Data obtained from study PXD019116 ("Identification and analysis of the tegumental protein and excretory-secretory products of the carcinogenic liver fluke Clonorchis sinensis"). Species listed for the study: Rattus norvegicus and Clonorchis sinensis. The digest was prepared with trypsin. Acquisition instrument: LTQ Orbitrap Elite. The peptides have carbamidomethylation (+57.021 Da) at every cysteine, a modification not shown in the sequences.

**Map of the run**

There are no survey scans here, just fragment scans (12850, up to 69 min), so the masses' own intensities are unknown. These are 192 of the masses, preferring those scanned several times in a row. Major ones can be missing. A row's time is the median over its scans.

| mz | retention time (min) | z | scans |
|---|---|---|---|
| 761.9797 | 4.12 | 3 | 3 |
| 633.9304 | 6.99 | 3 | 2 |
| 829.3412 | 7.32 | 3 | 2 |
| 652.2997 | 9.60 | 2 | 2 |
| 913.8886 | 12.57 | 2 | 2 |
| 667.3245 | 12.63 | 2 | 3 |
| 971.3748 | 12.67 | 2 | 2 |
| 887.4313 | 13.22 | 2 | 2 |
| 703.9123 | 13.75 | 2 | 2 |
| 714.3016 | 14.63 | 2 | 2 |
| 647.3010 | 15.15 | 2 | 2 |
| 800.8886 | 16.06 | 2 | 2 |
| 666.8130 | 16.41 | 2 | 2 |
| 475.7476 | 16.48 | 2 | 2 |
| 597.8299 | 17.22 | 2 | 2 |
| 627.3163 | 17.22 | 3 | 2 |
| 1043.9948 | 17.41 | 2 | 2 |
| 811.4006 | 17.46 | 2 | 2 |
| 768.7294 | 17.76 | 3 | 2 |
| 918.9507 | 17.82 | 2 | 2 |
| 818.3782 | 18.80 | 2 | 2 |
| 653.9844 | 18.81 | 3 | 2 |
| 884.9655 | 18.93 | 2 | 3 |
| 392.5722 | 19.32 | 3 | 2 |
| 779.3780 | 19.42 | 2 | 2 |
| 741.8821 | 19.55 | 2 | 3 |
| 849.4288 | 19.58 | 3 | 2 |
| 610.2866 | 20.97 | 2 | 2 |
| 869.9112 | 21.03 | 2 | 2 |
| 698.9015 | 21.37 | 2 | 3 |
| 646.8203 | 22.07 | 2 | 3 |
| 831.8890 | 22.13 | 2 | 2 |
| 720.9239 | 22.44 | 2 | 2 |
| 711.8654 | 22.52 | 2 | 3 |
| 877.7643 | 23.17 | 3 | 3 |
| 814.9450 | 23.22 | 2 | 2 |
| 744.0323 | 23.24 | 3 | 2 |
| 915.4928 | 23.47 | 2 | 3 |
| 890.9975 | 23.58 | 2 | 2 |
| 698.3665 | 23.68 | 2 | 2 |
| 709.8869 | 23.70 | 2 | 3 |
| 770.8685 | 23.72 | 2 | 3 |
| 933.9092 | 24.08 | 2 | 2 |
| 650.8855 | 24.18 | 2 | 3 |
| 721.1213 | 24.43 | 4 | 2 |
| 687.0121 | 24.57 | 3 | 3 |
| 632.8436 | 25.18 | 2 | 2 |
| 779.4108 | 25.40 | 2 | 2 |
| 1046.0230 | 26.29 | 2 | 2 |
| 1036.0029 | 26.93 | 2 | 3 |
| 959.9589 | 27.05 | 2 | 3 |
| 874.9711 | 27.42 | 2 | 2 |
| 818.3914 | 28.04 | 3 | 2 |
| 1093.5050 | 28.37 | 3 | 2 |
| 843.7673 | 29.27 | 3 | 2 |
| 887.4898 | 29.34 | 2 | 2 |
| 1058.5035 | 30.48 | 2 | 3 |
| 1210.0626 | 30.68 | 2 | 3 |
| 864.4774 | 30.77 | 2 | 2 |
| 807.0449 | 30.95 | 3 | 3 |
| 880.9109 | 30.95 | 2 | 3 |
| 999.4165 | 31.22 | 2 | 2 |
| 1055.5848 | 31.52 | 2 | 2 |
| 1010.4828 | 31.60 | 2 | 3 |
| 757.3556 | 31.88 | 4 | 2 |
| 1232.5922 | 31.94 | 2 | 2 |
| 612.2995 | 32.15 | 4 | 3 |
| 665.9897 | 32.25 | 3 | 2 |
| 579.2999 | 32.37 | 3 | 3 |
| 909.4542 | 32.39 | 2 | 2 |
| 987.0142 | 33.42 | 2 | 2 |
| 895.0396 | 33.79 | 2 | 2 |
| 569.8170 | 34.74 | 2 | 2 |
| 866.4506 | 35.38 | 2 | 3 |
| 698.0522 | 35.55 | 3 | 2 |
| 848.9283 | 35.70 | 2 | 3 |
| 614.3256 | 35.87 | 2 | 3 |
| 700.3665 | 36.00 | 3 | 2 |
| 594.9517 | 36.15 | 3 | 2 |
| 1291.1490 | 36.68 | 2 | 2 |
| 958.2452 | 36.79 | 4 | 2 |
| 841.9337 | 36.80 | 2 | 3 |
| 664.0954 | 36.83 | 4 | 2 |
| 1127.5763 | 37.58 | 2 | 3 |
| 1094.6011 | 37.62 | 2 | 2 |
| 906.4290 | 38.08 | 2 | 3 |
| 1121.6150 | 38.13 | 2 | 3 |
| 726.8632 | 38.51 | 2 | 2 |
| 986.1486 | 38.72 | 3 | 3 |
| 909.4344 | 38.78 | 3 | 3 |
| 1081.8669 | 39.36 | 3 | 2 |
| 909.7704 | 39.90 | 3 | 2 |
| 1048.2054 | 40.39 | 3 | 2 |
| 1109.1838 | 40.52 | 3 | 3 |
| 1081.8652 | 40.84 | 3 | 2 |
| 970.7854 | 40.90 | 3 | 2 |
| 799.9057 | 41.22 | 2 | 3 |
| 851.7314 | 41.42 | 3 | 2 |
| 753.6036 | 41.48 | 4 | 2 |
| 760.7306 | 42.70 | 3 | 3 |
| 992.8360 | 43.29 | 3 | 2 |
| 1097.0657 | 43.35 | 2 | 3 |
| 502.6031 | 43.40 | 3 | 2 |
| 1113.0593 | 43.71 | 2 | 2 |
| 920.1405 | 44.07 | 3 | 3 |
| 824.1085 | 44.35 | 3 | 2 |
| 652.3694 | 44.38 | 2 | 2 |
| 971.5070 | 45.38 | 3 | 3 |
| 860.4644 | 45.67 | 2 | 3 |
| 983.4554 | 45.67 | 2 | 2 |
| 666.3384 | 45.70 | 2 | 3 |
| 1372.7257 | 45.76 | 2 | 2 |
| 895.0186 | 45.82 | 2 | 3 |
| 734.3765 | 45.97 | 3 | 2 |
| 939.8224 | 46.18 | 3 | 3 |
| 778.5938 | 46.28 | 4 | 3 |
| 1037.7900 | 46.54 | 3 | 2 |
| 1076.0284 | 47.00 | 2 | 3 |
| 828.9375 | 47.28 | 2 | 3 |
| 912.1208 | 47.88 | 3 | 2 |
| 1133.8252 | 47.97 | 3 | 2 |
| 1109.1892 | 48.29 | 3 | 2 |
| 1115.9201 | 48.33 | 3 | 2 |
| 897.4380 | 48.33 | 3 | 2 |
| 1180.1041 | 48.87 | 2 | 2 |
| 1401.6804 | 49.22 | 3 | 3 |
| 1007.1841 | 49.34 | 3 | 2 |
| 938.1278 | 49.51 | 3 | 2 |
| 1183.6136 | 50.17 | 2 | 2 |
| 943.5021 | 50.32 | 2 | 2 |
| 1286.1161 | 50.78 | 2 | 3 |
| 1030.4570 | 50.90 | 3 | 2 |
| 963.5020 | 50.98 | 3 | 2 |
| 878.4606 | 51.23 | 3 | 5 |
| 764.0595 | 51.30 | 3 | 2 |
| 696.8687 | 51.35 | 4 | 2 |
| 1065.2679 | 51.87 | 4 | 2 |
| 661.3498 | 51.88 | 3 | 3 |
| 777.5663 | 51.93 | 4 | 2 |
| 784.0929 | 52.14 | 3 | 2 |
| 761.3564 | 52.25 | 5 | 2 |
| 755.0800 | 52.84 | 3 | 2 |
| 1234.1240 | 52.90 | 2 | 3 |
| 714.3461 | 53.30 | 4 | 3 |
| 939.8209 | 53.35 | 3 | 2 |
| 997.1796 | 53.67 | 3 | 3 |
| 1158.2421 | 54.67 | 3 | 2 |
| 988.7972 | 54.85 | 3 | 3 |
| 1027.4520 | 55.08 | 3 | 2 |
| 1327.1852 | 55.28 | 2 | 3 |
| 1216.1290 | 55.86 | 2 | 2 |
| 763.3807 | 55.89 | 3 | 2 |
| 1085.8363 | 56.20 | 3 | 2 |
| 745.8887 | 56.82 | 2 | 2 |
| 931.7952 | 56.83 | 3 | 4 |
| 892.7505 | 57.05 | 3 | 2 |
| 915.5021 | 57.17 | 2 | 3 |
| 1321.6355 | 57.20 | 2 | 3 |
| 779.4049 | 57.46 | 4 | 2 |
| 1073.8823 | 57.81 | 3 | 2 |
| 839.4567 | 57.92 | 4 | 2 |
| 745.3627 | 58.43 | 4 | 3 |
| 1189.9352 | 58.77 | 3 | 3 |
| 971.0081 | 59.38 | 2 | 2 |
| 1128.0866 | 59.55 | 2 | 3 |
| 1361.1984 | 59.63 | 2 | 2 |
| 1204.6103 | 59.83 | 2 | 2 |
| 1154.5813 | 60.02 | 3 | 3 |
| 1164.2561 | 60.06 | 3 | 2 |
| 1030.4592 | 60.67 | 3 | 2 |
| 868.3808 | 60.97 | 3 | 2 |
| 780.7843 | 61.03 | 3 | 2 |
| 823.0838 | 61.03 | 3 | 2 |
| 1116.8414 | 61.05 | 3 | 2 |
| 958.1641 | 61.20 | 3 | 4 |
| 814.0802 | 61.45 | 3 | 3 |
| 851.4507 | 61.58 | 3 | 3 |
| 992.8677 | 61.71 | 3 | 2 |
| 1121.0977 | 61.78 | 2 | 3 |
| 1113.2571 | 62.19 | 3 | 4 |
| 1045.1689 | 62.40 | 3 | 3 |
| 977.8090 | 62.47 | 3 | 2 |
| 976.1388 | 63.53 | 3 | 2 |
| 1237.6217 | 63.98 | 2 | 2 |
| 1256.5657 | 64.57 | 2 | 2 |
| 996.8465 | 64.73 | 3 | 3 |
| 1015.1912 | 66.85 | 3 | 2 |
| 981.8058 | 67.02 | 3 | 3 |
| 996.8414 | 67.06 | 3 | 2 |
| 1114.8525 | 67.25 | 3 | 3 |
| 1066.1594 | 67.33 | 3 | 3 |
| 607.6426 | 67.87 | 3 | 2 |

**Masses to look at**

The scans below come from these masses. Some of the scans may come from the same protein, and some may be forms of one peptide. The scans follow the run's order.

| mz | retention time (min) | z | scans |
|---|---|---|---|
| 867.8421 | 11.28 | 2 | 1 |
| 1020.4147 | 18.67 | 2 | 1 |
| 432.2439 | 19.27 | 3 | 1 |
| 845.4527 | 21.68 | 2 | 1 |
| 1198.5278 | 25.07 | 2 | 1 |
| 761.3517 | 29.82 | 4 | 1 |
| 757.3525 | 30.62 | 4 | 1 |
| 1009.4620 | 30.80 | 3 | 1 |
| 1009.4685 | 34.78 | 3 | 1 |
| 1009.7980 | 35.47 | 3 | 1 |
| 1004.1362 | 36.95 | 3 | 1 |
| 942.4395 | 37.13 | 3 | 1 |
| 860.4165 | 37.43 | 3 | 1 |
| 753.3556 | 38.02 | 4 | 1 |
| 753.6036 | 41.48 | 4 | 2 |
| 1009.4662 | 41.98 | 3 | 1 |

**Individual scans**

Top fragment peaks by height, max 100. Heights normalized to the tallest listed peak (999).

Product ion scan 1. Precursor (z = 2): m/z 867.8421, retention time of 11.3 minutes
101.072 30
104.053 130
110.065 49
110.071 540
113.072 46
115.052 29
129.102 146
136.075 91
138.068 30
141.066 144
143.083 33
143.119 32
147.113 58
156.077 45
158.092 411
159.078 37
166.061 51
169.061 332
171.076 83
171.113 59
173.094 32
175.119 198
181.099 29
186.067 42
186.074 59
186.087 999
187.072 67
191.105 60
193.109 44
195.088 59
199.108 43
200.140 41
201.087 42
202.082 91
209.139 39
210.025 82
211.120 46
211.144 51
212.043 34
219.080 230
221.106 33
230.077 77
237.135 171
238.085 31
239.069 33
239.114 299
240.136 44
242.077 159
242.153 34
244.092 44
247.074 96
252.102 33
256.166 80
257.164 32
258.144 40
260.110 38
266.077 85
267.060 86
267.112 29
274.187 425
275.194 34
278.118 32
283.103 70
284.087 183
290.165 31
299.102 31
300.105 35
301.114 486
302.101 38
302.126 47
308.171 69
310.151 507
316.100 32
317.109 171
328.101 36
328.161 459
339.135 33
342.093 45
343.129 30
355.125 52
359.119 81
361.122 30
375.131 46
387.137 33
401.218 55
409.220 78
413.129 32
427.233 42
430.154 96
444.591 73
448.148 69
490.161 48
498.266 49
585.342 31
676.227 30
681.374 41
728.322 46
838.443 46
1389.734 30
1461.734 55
Annotated peaks:
191.11 y2 +TA
328.16 y3 +H
427.23 y4 +V
498.27 y5 +A
728.32 y7 +DD
186.09 b2 +NA
301.11 b3 +D
173.09 y2-H2O
310.15 y3-H2O
409.22 y4-H2O
169.06 b2-NH3
283.10 b3-H2O
284.09 b3-NH3
158.09 a2
143.12 AV-CO internal
159.08 AD-CO internal
171.11 AV internal
187.07 AD internal
202.08 SN internal
209.14 VH-CO internal
211.12 HT-CO internal
219.08 MS internal
230.08 ND internal
237.14 VH internal
239.11 HT internal
244.09 QD internal
247.07 DM internal
308.17 AVH internal
317.11 SND internal
359.12 QDD internal
375.13 DMQ internal
430.15 QDDA internal
448.15 DMSN internal
490.16 DMQD internal
101.07 imm Q
104.05 imm M
110.07 imm H
Proposed peptide: NADMSNDMQDDAVHTA
Confidence: good
Alternative assignments: none close
Protein: Dynein light chain (CLF_108369, G7YRK2)

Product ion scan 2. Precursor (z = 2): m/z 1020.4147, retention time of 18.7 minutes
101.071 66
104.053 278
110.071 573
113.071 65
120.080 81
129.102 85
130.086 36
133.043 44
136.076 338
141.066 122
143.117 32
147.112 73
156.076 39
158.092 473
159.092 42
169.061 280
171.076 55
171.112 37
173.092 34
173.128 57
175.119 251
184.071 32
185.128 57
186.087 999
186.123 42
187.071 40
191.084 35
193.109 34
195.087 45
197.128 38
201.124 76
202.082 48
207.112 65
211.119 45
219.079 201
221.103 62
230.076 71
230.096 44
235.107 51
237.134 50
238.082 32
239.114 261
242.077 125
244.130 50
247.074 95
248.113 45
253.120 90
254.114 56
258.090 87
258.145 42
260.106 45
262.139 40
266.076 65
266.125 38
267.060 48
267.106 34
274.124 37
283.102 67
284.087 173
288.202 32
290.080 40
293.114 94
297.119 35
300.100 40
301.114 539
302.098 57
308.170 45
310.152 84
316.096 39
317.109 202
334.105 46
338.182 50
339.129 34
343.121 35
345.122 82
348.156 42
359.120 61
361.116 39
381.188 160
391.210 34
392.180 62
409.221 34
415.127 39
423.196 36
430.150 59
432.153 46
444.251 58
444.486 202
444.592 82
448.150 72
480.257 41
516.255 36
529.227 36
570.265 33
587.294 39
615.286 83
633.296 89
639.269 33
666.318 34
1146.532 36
Against scan 1, the neutral mass is about 305.15 Da heavier. Shared peaks include scan 1's b2 and b3. Shifted by that mass: scan 1's y3 to 633.30 (y6 here).
Annotated peaks:
253.12 y2 +YA
633.30 y6
186.09 b2 +NA
301.11 b3 +D
432.15 b4 +M
235.11 y2-H2O
615.29 y6-H2O
169.06 b2-NH3
283.10 b3-H2O
284.09 b3-NH3
415.13 b4-NH3
158.09 a2
143.12 AV-CO internal
171.11 AV internal
173.09 TA internal
184.07 SN-H2O internal
187.07 AD internal
191.08 MS-CO internal
202.08 SN internal
211.12 HT-CO internal
219.08 MS internal
221.10 HT-H2O internal
230.08 ND internal
237.13 VH internal
239.11 HT internal
244.13 TAA internal
247.07 DM internal
260.11 MQ internal
302.10 DDA internal
308.17 AVH internal
310.15 HTA internal
316.10 DMS-H2O internal
317.11 SND internal
334.11 DMS internal
338.18 VHT internal
359.12 QDD internal
361.12 NDM internal
381.19 HTAA internal
409.22 AVHT internal
423.20 DAVH internal
448.15 DMSN internal
101.07 imm Q
104.05 imm M
110.07 imm H
136.08 imm Y
Proposed peptide: NADMSNDMQDDAVHTAAYA
Confidence: tentative
Alternative assignments: none close
Protein: Dynein light chain (CLF_108369, G7YRK2), if the peptide is right

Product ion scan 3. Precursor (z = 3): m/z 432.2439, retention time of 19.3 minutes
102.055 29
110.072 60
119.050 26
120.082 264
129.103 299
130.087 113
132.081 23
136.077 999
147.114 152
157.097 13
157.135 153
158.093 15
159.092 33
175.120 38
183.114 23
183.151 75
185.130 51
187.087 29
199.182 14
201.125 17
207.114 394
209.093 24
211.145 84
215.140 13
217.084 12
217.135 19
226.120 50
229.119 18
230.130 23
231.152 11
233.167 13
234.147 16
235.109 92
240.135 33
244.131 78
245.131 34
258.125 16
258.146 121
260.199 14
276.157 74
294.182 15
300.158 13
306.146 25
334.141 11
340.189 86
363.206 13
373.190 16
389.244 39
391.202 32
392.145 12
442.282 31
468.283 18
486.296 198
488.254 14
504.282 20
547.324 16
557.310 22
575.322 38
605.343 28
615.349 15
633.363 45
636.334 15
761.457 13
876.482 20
Annotated peaks:
147.11 y1 +K
276.16 y2 +E
389.24 y3 +L
486.30 y4 +P
633.36 y5 +F
761.46 y6 +K
876.48 y7 +D
235.11 b2 +AY
306.15 b3 +A
129.10 y1-H2O
130.09 y1-NH3
258.15 y2-H2O
468.28 y4-H2O
615.35 y5-H2O
207.11 a2
157.14 AL-CO internal
183.15 PL-CO internal
185.13 AL internal
201.13 LD-CO internal
211.15 PL internal
217.14 FP-CO internal
229.12 LD internal
244.13 DK internal
245.13 FP internal
300.16 ALD internal
340.19 PLE internal
391.20 DKF internal
488.25 DKFP internal
504.28 LDKF internal
102.06 imm E
120.08 imm F
136.08 imm Y
Proposed peptide: AYALDKFPLEK
Confidence: firm
Alternative assignments: none close
Protein: Dynein light chain (CLF_108369, G7YRK2)

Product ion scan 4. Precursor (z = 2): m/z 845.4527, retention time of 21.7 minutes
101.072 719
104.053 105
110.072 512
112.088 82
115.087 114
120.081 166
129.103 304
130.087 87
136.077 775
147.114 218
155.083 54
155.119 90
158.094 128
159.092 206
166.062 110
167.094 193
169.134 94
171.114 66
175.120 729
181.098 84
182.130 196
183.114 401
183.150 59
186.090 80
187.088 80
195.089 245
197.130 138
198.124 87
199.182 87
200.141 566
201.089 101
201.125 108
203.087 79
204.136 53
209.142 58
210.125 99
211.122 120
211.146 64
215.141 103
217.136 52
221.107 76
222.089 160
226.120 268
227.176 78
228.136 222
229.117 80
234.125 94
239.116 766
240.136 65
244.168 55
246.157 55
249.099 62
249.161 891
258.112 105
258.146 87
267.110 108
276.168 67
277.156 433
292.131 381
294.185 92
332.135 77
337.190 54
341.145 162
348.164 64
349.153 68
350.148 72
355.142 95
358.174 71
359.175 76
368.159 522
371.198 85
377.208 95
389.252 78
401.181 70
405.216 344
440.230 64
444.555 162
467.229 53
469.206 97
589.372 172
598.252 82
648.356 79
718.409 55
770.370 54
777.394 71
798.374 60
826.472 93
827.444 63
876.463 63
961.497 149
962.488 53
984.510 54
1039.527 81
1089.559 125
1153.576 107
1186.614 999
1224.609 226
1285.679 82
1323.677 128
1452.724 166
Annotated peaks: no ion series assigned
Proposed peptide: no reliable match
Part of the spectrum fits: THEVANYVESMAIAR, charge 2, m/z 845.93; its peaks: y1 175.12, b2 239.12, y2 246.16, b3 368.16, y7 777.39, y8 876.46, y9 1039.53, y11 1224.61, y12 1323.68, y13 1452.72

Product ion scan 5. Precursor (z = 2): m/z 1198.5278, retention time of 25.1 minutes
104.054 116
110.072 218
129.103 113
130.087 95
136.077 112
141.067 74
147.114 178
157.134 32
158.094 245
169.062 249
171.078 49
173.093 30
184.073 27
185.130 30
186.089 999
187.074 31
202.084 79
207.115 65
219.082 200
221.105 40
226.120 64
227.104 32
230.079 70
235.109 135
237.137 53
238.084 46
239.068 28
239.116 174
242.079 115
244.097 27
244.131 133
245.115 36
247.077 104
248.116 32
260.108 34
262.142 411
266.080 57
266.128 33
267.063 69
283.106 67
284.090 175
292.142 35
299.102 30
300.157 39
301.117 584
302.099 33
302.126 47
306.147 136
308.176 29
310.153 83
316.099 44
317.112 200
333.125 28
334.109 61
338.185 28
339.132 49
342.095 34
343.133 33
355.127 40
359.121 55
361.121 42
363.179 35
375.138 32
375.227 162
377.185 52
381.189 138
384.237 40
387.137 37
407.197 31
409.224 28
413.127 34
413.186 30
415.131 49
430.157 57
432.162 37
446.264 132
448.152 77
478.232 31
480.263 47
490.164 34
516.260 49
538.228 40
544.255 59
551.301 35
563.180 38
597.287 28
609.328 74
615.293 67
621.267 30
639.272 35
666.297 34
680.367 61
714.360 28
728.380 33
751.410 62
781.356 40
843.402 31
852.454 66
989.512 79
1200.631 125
Relative to scan 1, the neutral mass is about 661.37 Da heavier. Shared peaks include that scan's b2 and b3. Moved by the same mass: scan 1's y3 to 989.51 (y9 here).
Annotated peaks:
147.11 y1 +K
262.14 y2 +D
375.23 y3 +L
446.26 y4 +A
609.33 y5 +Y
680.37 y6 +A
751.41 y7 +A
852.45 y8 +T
989.51 y9 +H
186.09 b2 +NA
301.12 b3 +D
432.16 b4 +M
129.10 y1-H2O
130.09 y1-NH3
244.13 y2-H2O
245.12 y2-NH3
169.06 b2-NH3
283.11 b3-H2O
284.09 b3-NH3
415.13 b4-NH3
158.09 a2
157.13 AL-CO internal
173.09 TA internal
184.07 SN-H2O internal
185.13 AL internal
187.07 AD internal
202.08 SN internal
207.12 AY-CO internal
219.08 MS internal
221.11 HT-H2O internal
230.08 ND internal
235.11 AY internal
237.14 VH internal
239.12 HT internal
244.10 QD internal
247.08 DM internal
260.11 MQ internal
292.14 HTA-H2O internal
299.10 SND-H2O internal
300.16 ALD internal
302.10 DDA internal
306.15 AAY internal
308.18 AVH internal
310.15 HTA internal
316.10 DMS-H2O internal
317.11 SND internal
333.13 MSN internal
334.11 DMS internal
338.19 VHT internal
359.12 QDD internal
361.12 NDM internal
375.14 DMQ internal
377.19 AAYA internal
381.19 HTAA internal
407.20 TAAY internal
409.22 AVHT internal
448.15 DMSN internal
490.16 DMQD internal
104.05 imm M
110.07 imm H
136.08 imm Y
Proposed peptide: NADMSNDMQDDAVHTAAYALDK
Confidence: firm
Alternative assignments: none close
Protein: Dynein light chain (CLF_108369, G7YRK2)

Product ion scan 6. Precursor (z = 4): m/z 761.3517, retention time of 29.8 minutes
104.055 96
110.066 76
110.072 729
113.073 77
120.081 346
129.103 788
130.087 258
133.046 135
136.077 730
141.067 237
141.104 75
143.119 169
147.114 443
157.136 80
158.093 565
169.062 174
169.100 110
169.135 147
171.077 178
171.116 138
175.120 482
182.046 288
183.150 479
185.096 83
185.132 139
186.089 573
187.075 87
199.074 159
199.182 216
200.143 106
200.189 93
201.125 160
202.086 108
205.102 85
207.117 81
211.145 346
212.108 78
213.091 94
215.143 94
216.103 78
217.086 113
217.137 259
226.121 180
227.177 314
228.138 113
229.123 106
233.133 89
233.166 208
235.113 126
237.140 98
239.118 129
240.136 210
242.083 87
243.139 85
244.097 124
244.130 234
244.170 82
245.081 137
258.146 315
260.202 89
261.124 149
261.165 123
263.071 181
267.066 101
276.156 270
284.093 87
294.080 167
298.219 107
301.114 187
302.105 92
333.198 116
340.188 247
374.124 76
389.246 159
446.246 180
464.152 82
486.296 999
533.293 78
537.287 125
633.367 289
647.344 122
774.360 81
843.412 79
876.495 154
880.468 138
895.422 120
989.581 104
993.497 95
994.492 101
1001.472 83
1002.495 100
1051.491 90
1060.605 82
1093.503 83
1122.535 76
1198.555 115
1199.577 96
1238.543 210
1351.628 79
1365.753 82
Relative to scan 5, this peptide measures about 646.34 Da heavier. Recurring here: scan 5's b2, b3 and y1.
Annotated peaks:
147.11 y1 +K
276.16 y2 +E
389.25 y3 +L
486.30 y4 +P
633.37 y5 +F
876.50 y7 +DK
989.58 y8 +L
1060.61 y9 +A
1365.75 y12 +AAY
1002.50 y18++
186.09 b2 +NA
301.11 b3 +D
129.10 y1-H2O
130.09 y1-NH3
258.15 y2-H2O
993.50 y18-H2O++
169.06 b2-NH3
284.09 b3-NH3
158.09 a2
226.12 TAA-H2O internal
244.13 TAA internal
340.19 PLE internal
464.15 DM[Oxidation]SN internal
104.06 imm M
110.07 imm H
120.08 imm F
136.08 imm Y
Proposed peptide: NADM[Oxidation]SNDM[Oxidation]QDDAVHTAAYALDKFPLEK
Confidence: good
Alternative assignments: none close
Protein: Dynein light chain (CLF_108369, G7YRK2)

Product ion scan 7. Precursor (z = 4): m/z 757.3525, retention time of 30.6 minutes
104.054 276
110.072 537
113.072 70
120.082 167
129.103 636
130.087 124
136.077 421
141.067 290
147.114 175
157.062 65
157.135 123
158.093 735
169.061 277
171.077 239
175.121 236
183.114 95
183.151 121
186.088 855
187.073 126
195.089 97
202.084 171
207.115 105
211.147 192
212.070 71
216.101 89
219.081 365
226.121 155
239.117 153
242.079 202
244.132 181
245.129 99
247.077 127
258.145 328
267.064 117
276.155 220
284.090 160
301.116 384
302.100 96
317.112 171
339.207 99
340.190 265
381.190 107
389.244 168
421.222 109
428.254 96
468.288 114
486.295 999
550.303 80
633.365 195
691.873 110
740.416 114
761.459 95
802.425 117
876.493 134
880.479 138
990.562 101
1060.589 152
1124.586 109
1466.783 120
Against scan 6, this peptide measures about 16.00 Da lighter. Recurring here: scan 6's b3, y1, y2, y3, y4, y5, y7 and y9.
Annotated peaks:
147.11 y1 +K
276.16 y2 +E
389.24 y3 +L
486.30 y4 +P
633.37 y5 +F
761.46 y6 +K
876.49 y7 +D
1060.59 y9 +AL
1466.78 y13
802.43 y14++ +H
186.09 b2 +NA
301.12 b3 +D
129.10 y1-H2O
130.09 y1-NH3
258.15 y2-H2O
468.29 y4-H2O
169.06 b2-NH3
284.09 b3-NH3
158.09 a2
183.15 PL-CO internal
187.07 AD internal
202.08 SN internal
211.15 PL internal
219.08 MS internal
239.12 HT internal
244.13 DK internal
245.13 FP internal
247.08 DM internal
302.10 DDA internal
317.11 SND internal
340.19 PLE internal
381.19 HTAA internal
428.25 ALDK internal
104.05 imm M
110.07 imm H
120.08 imm F
136.08 imm Y
Proposed peptide: NADMSNDM[Oxidation]QDDAVHTAAYALDKFPLEK
Confidence: fair
Alternative assignments: NADM[Oxidation]SNDMQDDAVHTAAYALDKFPLEK, speculative
The doubt is over which residue is modified.
Protein: Dynein light chain (CLF_108369, G7YRK2)

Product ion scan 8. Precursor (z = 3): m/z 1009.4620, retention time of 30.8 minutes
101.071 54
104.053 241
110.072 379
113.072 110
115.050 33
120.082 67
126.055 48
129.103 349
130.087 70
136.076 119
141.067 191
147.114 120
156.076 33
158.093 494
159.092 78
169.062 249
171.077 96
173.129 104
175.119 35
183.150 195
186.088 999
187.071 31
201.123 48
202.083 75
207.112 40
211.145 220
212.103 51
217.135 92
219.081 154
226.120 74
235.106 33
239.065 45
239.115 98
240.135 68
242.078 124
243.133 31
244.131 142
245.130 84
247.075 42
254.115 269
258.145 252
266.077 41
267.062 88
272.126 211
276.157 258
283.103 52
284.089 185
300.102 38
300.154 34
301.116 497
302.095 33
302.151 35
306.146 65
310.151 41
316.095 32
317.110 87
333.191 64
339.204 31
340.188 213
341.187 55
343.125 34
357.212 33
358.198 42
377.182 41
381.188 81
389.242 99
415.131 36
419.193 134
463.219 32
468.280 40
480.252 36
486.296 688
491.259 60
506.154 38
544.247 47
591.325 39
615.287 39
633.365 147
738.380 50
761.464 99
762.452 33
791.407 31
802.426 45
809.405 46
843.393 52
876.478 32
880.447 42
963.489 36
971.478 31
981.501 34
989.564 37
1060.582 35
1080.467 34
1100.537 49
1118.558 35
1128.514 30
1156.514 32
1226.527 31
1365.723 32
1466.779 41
Relative to scan 6, the neutral mass is about 16.01 Da lighter. The peaks in common include that scan's b3, y1, y2, y3, y4, y5, y7 and y8.
Annotated peaks:
147.11 y1 +K
276.16 y2 +E
389.24 y3 +L
486.30 y4 +P
633.37 y5 +F
761.46 y6 +K
876.48 y7 +D
989.56 y8 +L
1466.78 y13
802.43 y14++ +H
186.09 b2 +NA
301.12 b3 +D
129.10 y1-H2O
130.09 y1-NH3
258.15 y2-H2O
468.28 y4-H2O
169.06 b2-NH3
283.10 b3-H2O
284.09 b3-NH3
415.13 b4-NH3
158.09 a2
183.15 PL-CO internal
187.07 AD internal
202.08 SN internal
211.15 PL internal
217.14 FP-CO internal
219.08 MS internal
239.12 HT internal
243.13 LE internal
244.13 DK internal
245.13 FP internal
247.08 DM internal
300.15 ALD internal
306.15 AAY internal
310.15 HTA internal
317.11 SND internal
340.19 PLE internal
357.21 LDK internal
377.18 AAYA internal
381.19 HTAA internal
463.22 YALD internal
506.15 DM[Oxidation]QD internal
101.07 imm Q
104.05 imm M
110.07 imm H
120.08 imm F
136.08 imm Y
Proposed peptide: NADMSNDM[Oxidation]QDDAVHTAAYALDKFPLEK
Confidence: good
Alternative assignments: none close
Protein: Dynein light chain (CLF_108369, G7YRK2)

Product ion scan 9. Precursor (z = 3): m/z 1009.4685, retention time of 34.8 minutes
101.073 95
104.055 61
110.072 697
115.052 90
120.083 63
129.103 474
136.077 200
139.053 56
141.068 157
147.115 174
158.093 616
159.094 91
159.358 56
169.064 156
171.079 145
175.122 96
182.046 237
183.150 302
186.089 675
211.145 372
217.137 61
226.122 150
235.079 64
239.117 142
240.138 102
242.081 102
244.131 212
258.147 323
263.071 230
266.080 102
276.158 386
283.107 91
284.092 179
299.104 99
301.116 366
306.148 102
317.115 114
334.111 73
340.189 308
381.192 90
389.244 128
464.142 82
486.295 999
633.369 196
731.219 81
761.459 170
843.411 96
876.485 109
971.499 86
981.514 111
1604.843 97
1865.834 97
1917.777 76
Same precursor as scan 8, but 4 min later. Recurring here: that scan's b3, y1, y2, y3, y4, y5, y6 and y7.
Annotated peaks:
147.12 y1 +K
276.16 y2 +E
389.24 y3 +L
486.30 y4 +P
633.37 y5 +F
761.46 y6 +K
876.49 y7 +D
186.09 b2 +NA
301.12 b3 +D
129.10 y1-H2O
258.15 y2-H2O
169.06 b2-NH3
283.11 b3-H2O
284.09 b3-NH3
158.09 a2
183.15 PL-CO internal
211.15 PL internal
239.12 HT internal
244.13 DK internal
263.07 DM[Oxidation] internal
306.15 AAY internal
334.11 DMS internal
340.19 PLE internal
381.19 HTAA internal
101.07 imm Q
104.06 imm M
110.07 imm H
120.08 imm F
136.08 imm Y
Proposed peptide: NADMSNDM[Oxidation]QDDAVHTAAYALDKFPLEK
Confidence: fair
Alternative assignments: NADM[Oxidation]SNDMQDDAVHTAAYALDKFPLEK, speculative
The doubt is over which residue is modified.
Protein: Dynein light chain (CLF_108369, G7YRK2)

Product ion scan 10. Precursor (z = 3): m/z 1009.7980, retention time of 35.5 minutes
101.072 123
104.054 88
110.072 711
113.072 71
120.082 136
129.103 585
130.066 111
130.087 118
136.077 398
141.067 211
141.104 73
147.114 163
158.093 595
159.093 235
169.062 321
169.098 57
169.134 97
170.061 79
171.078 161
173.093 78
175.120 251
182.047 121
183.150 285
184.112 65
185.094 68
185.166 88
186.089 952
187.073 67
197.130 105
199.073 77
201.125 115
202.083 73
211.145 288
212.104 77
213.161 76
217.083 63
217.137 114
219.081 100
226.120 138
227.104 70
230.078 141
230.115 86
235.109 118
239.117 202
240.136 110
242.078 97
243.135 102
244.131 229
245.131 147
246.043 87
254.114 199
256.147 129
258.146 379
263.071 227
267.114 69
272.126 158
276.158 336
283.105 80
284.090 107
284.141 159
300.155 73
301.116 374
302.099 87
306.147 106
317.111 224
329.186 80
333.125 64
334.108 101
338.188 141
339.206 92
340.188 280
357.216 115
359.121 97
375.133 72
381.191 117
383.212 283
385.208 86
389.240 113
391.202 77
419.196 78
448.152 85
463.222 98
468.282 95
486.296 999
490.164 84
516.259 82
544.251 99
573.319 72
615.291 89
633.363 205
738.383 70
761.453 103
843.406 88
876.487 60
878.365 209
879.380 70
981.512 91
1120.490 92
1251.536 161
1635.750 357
Annotated peaks:
147.11 y1 +K
276.16 y2 +E
389.24 y3 +L
486.30 y4 +P
633.36 y5 +F
761.45 y6 +K
876.49 y7 +D
186.09 b2 +NA
301.12 b3 +D
448.15 b4 +M[Oxidation]
129.10 y1-H2O
130.09 y1-NH3
258.15 y2-H2O
130.07 y2-NH3++
468.28 y4-H2O
169.06 b2-NH3
283.11 b3-H2O
284.09 b3-NH3
158.09 a2
226.12 TAA-H2O internal
244.13 TAA internal
300.16 ALD internal
302.10 DDA internal
306.15 AAY internal
317.11 SND internal
334.11 ADM[Oxidation] internal
340.19 PLE internal
357.22 LDK internal
359.12 QDD internal
375.13 DMQ internal
381.19 HTAA internal
391.20 DKF internal
463.22 YALD internal
490.16 DMQD internal
101.07 imm Q
104.05 imm M
110.07 imm H
120.08 imm F
136.08 imm Y
Proposed peptide: NADM[Oxidation]SNDMQDDAVHTAAYALDKFPLEK at M+1
Confidence: tentative
Alternative assignments: NADMSNDM[Oxidation]QDDAVHTAAYALDKFPLEK at M+1, speculative; NADM[Oxidation]SN[Deamidated]DMQDDAVHTAAYALDKFPLEK, speculative
Protein: Dynein light chain (CLF_108369, G7YRK2)

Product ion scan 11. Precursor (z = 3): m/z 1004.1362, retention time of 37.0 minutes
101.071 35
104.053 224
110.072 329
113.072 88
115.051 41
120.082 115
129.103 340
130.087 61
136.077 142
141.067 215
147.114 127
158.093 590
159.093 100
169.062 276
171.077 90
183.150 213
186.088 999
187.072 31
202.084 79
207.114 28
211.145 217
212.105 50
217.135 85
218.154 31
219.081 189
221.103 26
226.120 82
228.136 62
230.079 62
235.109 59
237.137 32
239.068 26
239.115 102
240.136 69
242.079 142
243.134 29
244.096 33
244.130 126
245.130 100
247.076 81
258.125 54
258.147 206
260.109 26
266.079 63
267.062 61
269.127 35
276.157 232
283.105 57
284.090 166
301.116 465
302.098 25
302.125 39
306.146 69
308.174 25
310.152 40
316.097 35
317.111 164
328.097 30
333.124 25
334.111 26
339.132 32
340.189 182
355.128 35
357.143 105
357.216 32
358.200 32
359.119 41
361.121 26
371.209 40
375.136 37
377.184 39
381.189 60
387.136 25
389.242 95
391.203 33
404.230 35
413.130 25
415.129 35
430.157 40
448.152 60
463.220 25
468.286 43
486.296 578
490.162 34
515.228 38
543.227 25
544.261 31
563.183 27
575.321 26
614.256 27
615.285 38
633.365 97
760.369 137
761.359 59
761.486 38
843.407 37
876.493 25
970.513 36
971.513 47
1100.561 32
Against scan 8, this peptide measures about 15.98 Da lighter. Shared peaks include that scan's b2, b3, y1, y2, y3, y4, y5 and y7.
Annotated peaks:
147.11 y1 +K
276.16 y2 +E
389.24 y3 +L
486.30 y4 +P
633.37 y5 +F
876.49 y7 +DK
186.09 b2 +NA
301.12 b3 +D
129.10 y1-H2O
130.09 y1-NH3
258.15 y2-H2O
468.29 y4-H2O
169.06 b2-NH3
283.11 b3-H2O
284.09 b3-NH3
415.13 b4-NH3
158.09 a2
183.15 PL-CO internal
187.07 AD internal
202.08 SN internal
207.11 AY-CO internal
211.15 PL internal
217.14 FP-CO internal
219.08 MS internal
221.10 HT-H2O internal
230.08 ND internal
235.11 AY internal
237.14 VH internal
239.12 HT internal
243.13 LE internal
244.10 QD internal
244.13 DK internal
245.13 FP internal
247.08 DM internal
260.11 MQ internal
302.10 DDA internal
306.15 AAY internal
308.17 AVH internal
310.15 HTA internal
316.10 DMS-H2O internal
317.11 SND internal
333.12 MSN internal
334.11 DMS internal
340.19 PLE internal
357.22 LDK internal
359.12 QDD internal
361.12 NDM internal
375.14 DMQ internal
377.18 AAYA internal
381.19 HTAA internal
391.20 DKF internal
430.16 QDDA internal
448.15 DMSN internal
463.22 YALD internal
490.16 DMQD internal
101.07 imm Q
104.05 imm M
110.07 imm H
120.08 imm F
136.08 imm Y
Proposed peptide: NADMSNDMQDDAVHTAAYALDKFPLEK
Confidence: good
Alternative assignments: none close
Protein: Dynein light chain (CLF_108369, G7YRK2)

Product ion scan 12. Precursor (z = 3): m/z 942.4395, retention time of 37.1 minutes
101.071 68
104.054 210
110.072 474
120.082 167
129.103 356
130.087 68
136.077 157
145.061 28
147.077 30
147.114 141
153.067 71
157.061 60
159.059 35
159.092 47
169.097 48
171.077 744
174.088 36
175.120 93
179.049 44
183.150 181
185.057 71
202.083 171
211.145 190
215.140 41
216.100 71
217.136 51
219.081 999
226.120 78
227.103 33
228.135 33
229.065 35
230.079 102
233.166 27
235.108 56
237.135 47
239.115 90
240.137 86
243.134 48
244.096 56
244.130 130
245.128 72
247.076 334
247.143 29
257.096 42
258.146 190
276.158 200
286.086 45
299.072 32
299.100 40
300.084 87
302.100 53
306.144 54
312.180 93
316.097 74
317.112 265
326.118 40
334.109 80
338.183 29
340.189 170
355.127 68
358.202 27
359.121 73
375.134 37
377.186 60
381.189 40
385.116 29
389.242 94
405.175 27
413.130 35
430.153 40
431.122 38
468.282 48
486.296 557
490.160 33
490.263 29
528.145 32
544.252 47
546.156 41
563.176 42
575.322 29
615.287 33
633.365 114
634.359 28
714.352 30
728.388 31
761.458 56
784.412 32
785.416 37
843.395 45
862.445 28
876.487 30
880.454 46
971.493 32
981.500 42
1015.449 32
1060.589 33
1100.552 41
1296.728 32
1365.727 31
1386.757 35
Relative to scan 11, this peptide measures about 185.09 Da lighter. Recurring here: that scan's y1, y2, y3, y4, y5 and y7.
Annotated peaks:
147.11 y1 +K
276.16 y2 +E
389.24 y3 +L
486.30 y4 +P
633.37 y5 +F
761.46 y6 +K
876.49 y7 +D
247.08 b2 +DM
334.11 b3 +S
563.18 b5 +ND
129.10 y1-H2O
130.09 y1-NH3
258.15 y2-H2O
468.28 y4-H2O
229.07 b2-H2O
316.10 b3-H2O
431.12 b4-NH3
546.16 b5-NH3
219.08 a2
174.09 SN-CO internal
183.15 PL-CO internal
202.08 SN internal
211.15 PL internal
215.14 LE-CO internal
216.10 QD-CO internal
217.14 FP-CO internal
230.08 ND internal
235.11 AY internal
237.14 VH internal
239.12 HT internal
243.13 LE internal
244.10 QD internal
244.13 DK internal
245.13 FP internal
299.10 SND-H2O internal
302.10 DDA internal
306.14 AAY internal
317.11 SND internal
338.18 VHT internal
340.19 PLE internal
359.12 QDD internal
375.13 DMQ internal
377.19 AAYA internal
381.19 HTAA internal
490.16 DMQD internal
101.07 imm Q
104.05 imm M
110.07 imm H
120.08 imm F
136.08 imm Y
Proposed peptide: DMSNDMQDDAVHTAAYALDKFPLEK
Confidence: firm
Alternative assignments: none close
Protein: Dynein light chain (CLF_108369, G7YRK2)

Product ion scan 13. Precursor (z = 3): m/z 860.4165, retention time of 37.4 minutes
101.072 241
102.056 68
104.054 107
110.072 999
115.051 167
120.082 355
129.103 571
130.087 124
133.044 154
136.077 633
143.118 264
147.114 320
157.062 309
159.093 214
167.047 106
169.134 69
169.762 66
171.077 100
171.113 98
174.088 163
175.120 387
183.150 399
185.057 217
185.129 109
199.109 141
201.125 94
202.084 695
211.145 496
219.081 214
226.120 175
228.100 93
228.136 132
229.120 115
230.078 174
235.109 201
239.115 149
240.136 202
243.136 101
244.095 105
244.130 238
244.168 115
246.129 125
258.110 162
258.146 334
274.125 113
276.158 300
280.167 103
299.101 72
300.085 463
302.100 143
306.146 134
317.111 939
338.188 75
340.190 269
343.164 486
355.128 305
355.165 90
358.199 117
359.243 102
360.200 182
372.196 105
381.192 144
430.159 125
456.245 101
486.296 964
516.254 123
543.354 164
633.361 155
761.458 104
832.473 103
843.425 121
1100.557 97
Against scan 12, this peptide measures about 246.07 Da lighter. Shared peaks include that scan's y1, y2, y4, y5 and y6. Moved by the same mass: scan 12's b5 to 317.11 (b3 here).
Annotated peaks:
147.11 y1 +K
276.16 y2 +E
486.30 y4 +PL
633.36 y5 +F
761.46 y6 +K
202.08 b2 +SN
317.11 b3 +D
129.10 y1-H2O
130.09 y1-NH3
258.15 y2-H2O
185.06 b2-NH3
299.10 b3-H2O
300.09 b3-NH3
174.09 a2
143.12 AV-CO internal
171.11 AV internal
183.15 PL-CO internal
185.13 AL internal
201.13 LD-CO internal
211.15 PL internal
229.12 LD internal
230.08 ND internal
235.11 AY internal
239.12 HT internal
243.14 LE internal
244.10 QD internal
244.13 DK internal
302.10 DDA internal
306.15 AAY internal
340.19 PLE internal
381.19 HTAA internal
430.16 QDDA internal
101.07 imm Q
102.06 imm E
104.05 imm M
110.07 imm H
120.08 imm F
136.08 imm Y
Proposed peptide: SNDMQDDAVHTAAYALDKFPLEK
Confidence: good
Alternative assignments: none close
Protein: Dynein light chain (CLF_108369, G7YRK2)

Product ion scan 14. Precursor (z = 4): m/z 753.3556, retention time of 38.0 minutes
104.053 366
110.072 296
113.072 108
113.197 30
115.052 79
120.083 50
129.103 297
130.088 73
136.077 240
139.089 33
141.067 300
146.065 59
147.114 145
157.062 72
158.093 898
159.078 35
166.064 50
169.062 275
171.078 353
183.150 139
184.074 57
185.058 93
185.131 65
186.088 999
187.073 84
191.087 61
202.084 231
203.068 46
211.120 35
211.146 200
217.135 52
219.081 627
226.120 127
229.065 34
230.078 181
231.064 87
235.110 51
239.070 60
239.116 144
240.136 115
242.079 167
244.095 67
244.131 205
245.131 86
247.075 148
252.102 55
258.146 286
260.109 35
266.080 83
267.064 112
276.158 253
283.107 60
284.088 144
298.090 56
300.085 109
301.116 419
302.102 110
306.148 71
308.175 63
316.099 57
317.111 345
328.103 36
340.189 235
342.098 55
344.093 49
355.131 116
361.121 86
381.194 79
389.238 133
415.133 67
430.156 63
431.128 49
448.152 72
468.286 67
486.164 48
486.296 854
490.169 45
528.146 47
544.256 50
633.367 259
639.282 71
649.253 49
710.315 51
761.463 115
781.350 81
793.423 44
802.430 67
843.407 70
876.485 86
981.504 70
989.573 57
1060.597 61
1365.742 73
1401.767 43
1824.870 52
Same neutral mass as scan 11, at another charge. The peaks in common include scan 11's b2, b3, y1, y2, y3, y4, y5 and y7.
Annotated peaks:
147.11 y1 +K
276.16 y2 +E
389.24 y3 +L
486.30 y4 +P
633.37 y5 +F
761.46 y6 +K
876.49 y7 +D
989.57 y8 +L
1060.60 y9 +A
1365.74 y12 +AAY
802.43 y14++ +HT
186.09 b2 +NA
301.12 b3 +D
129.10 y1-H2O
130.09 y1-NH3
258.15 y2-H2O
468.29 y4-H2O
308.18 y5-H2O++
793.42 y14-H2O++
169.06 b2-NH3
283.11 b3-H2O
284.09 b3-NH3
415.13 b4-NH3
158.09 a2
159.08 AD-CO internal
183.15 PL-CO internal
184.07 SN-H2O internal
185.13 AL internal
187.07 AD internal
191.09 MS-CO internal
202.08 SN internal
203.07 DD-CO internal
211.12 HT-CO internal
211.15 PL internal
217.14 FP-CO internal
219.08 MS internal
230.08 ND internal
231.06 DD internal
235.11 AY internal
239.12 HT internal
244.10 QD internal
244.13 DK internal
245.13 FP internal
247.08 DM internal
260.11 MQ internal
302.10 DDA internal
306.15 AAY internal
317.11 SND internal
340.19 PLE internal
361.12 NDM internal
430.16 QDDA internal
448.15 DMSN internal
104.05 imm M
110.07 imm H
120.08 imm F
136.08 imm Y
Proposed peptide: NADMSNDMQDDAVHTAAYALDKFPLEK
Confidence: firm
Alternative assignments: none close
Protein: Dynein light chain (CLF_108369, G7YRK2)

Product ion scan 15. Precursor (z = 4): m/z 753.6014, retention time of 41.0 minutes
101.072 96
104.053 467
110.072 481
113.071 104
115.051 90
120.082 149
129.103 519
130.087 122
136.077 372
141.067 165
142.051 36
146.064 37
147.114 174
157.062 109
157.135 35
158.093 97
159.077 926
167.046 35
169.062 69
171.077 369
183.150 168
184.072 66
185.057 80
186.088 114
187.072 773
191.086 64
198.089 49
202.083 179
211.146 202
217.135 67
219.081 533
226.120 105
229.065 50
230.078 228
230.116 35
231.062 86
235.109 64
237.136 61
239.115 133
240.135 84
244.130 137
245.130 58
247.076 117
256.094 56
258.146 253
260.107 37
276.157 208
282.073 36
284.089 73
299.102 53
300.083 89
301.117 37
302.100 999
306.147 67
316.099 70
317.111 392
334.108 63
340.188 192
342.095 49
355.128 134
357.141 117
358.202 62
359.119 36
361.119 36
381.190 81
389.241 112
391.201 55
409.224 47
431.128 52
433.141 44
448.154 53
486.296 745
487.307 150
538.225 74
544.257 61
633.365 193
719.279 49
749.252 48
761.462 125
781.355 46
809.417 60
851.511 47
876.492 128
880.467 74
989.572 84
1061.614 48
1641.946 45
Relative to scan 14, this peptide measures about 0.98 Da heavier. The peaks in common include scan 14's y1, y2, y3, y4, y5, y6, y7 and y8. Moved by the same mass: that scan's b2 to 187.07, b3 to 302.10.
Annotated peaks:
147.11 y1 +K
276.16 y2 +E
389.24 y3 +L
486.30 y4 +P
633.37 y5 +F
761.46 y6 +K
876.49 y7 +D
989.57 y8 +L
187.07 b2 +N[Deamidated]A
302.10 b3 +D
433.14 b4 +M
749.25 b7 +SND
129.10 y1-H2O
130.09 y1-NH3
258.15 y2-H2O
169.06 b2-H2O
284.09 b3-H2O
159.08 a2
183.15 PL-CO internal
184.07 SN-H2O internal
191.09 MS-CO internal
202.08 SN internal
211.15 PL internal
217.14 FP-CO internal
219.08 MS internal
230.08 ND internal
231.06 DD internal
235.11 AY internal
237.14 VH internal
239.12 HT internal
244.13 DK internal
245.13 FP internal
247.08 DM internal
260.11 MQ internal
299.10 SND-H2O internal
306.15 AAY internal
316.10 DMS-H2O internal
317.11 SND internal
334.11 DMS internal
340.19 PLE internal
359.12 QDD internal
361.12 NDM internal
381.19 HTAA internal
391.20 DKF internal
409.22 AVHT internal
448.15 DMSN internal
101.07 imm Q
104.05 imm M
110.07 imm H
120.08 imm F
136.08 imm Y
Proposed peptide: N[Deamidated]ADMSNDMQDDAVHTAAYALDKFPLEK
Confidence: good
Alternative assignments: none close
Protein: Dynein light chain (CLF_108369, G7YRK2)

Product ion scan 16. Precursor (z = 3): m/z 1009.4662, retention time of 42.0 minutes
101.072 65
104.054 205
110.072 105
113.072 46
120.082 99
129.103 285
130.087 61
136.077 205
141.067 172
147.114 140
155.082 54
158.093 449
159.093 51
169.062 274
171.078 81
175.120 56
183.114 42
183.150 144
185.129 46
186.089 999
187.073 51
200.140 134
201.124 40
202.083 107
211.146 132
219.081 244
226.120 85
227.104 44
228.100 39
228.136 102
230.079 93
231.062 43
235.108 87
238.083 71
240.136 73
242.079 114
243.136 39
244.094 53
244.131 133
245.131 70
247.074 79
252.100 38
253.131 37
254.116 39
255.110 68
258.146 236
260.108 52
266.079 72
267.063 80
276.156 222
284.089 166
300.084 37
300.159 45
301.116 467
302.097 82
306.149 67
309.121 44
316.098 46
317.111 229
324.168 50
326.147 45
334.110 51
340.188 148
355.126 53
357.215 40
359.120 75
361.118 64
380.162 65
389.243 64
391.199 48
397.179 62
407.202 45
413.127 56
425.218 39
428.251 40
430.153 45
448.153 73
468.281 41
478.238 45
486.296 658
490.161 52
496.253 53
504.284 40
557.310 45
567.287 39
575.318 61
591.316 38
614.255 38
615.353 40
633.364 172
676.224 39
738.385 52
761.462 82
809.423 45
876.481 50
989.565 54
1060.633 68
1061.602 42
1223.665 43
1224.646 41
The same precursor as scan 8, but 11 min later. A modification may sit on another residue here, which would move the fragments between the two sites. The peaks in common include scan 8's y1, y2, y3, y4, y5, y6, y7 and y8.
Annotated peaks:
147.11 y1 +K
276.16 y2 +E
389.24 y3 +L
486.30 y4 +P
633.36 y5 +F
761.46 y6 +K
876.48 y7 +D
989.57 y8 +L
1223.67 y10 +YA
186.09 b2 +NA
301.12 b3 +D
448.15 b4 +M[Oxidation]
129.10 y1-H2O
130.09 y1-NH3
258.15 y2-H2O
468.28 y4-H2O
615.35 y5-H2O
169.06 b2-NH3
284.09 b3-NH3
158.09 a2
183.15 PL-CO internal
185.13 AL internal
187.07 AD internal
202.08 SN internal
211.15 PL internal
219.08 DM-CO internal
230.08 ND internal
231.06 DD internal
235.11 AY internal
243.14 LE internal
244.09 QD internal
244.13 DK internal
245.13 FP internal
247.07 DM internal
260.11 MQ internal
300.16 ALD internal
306.15 AAY internal
317.11 SND internal
334.11 ADM[Oxidation] internal
340.19 PLE internal
357.22 LDK internal
359.12 QDD internal
361.12 NDM internal
391.20 DKF internal
428.25 ALDK internal
490.16 DMQD internal
504.28 LDKF internal
101.07 imm Q
104.05 imm M
110.07 imm H
120.08 imm F
136.08 imm Y
Proposed peptide: NADM[Oxidation]SNDMQDDAVHTAAYALDKFPLEK
Confidence: tentative
Alternative assignments: NADMSNDM[Oxidation]QDDAVHTAAYALDKFPLEK, speculative
The doubt is over which residue is modified.
Protein: Dynein light chain (CLF_108369, G7YRK2)

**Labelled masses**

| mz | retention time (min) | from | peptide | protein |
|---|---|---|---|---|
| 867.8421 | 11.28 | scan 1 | NADMSNDMQDDAVHTA | Dynein light chain (G7YRK2) |
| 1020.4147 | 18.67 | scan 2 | NADMSNDMQDDAVHTAAYA (uncertain) | Dynein light chain (G7YRK2), if the peptide is right |
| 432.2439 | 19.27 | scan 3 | AYALDKFPLEK | Dynein light chain (G7YRK2) |
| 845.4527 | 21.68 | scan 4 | not assigned | - |
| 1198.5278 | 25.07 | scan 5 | NADMSNDMQDDAVHTAAYALDK | Dynein light chain (G7YRK2) |
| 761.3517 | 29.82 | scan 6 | NADM[Oxidation]SNDM[Oxidation]QDDAVHTAAYALDKFPLEK | Dynein light chain (G7YRK2) |
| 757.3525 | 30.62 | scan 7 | NADMSNDM[Oxidation]QDDAVHTAAYALDKFPLEK (site uncertain) | Dynein light chain (G7YRK2) |
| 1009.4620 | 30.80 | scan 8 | NADMSNDM[Oxidation]QDDAVHTAAYALDKFPLEK | Dynein light chain (G7YRK2) |
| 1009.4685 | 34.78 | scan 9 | NADMSNDM[Oxidation]QDDAVHTAAYALDKFPLEK (site uncertain) | Dynein light chain (G7YRK2) |
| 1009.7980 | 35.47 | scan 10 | NADM[Oxidation]SNDMQDDAVHTAAYALDKFPLEK at M+1 (modification uncertain) | Dynein light chain (G7YRK2) |
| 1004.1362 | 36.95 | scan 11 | NADMSNDMQDDAVHTAAYALDKFPLEK | Dynein light chain (G7YRK2) |
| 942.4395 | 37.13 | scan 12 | DMSNDMQDDAVHTAAYALDKFPLEK | Dynein light chain (G7YRK2) |
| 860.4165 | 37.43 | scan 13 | SNDMQDDAVHTAAYALDKFPLEK | Dynein light chain (G7YRK2) |
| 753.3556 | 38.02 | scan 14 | NADMSNDMQDDAVHTAAYALDKFPLEK | Dynein light chain (G7YRK2) |
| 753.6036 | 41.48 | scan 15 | N[Deamidated]ADMSNDMQDDAVHTAAYALDKFPLEK | Dynein light chain (G7YRK2) |
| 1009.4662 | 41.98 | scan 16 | NADM[Oxidation]SNDMQDDAVHTAAYALDKFPLEK (site uncertain) | Dynein light chain (G7YRK2) |

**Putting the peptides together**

- Scans 1, 3, 5, 6, 7, 8, 9, 10, 11, 12, 13, 14, 15 and 16: 6 peptides of Dynein light chain (CLF_108369, G7YRK2). These scans cover residues 10-36 of its 178 residues. Scan 2 may belong here too.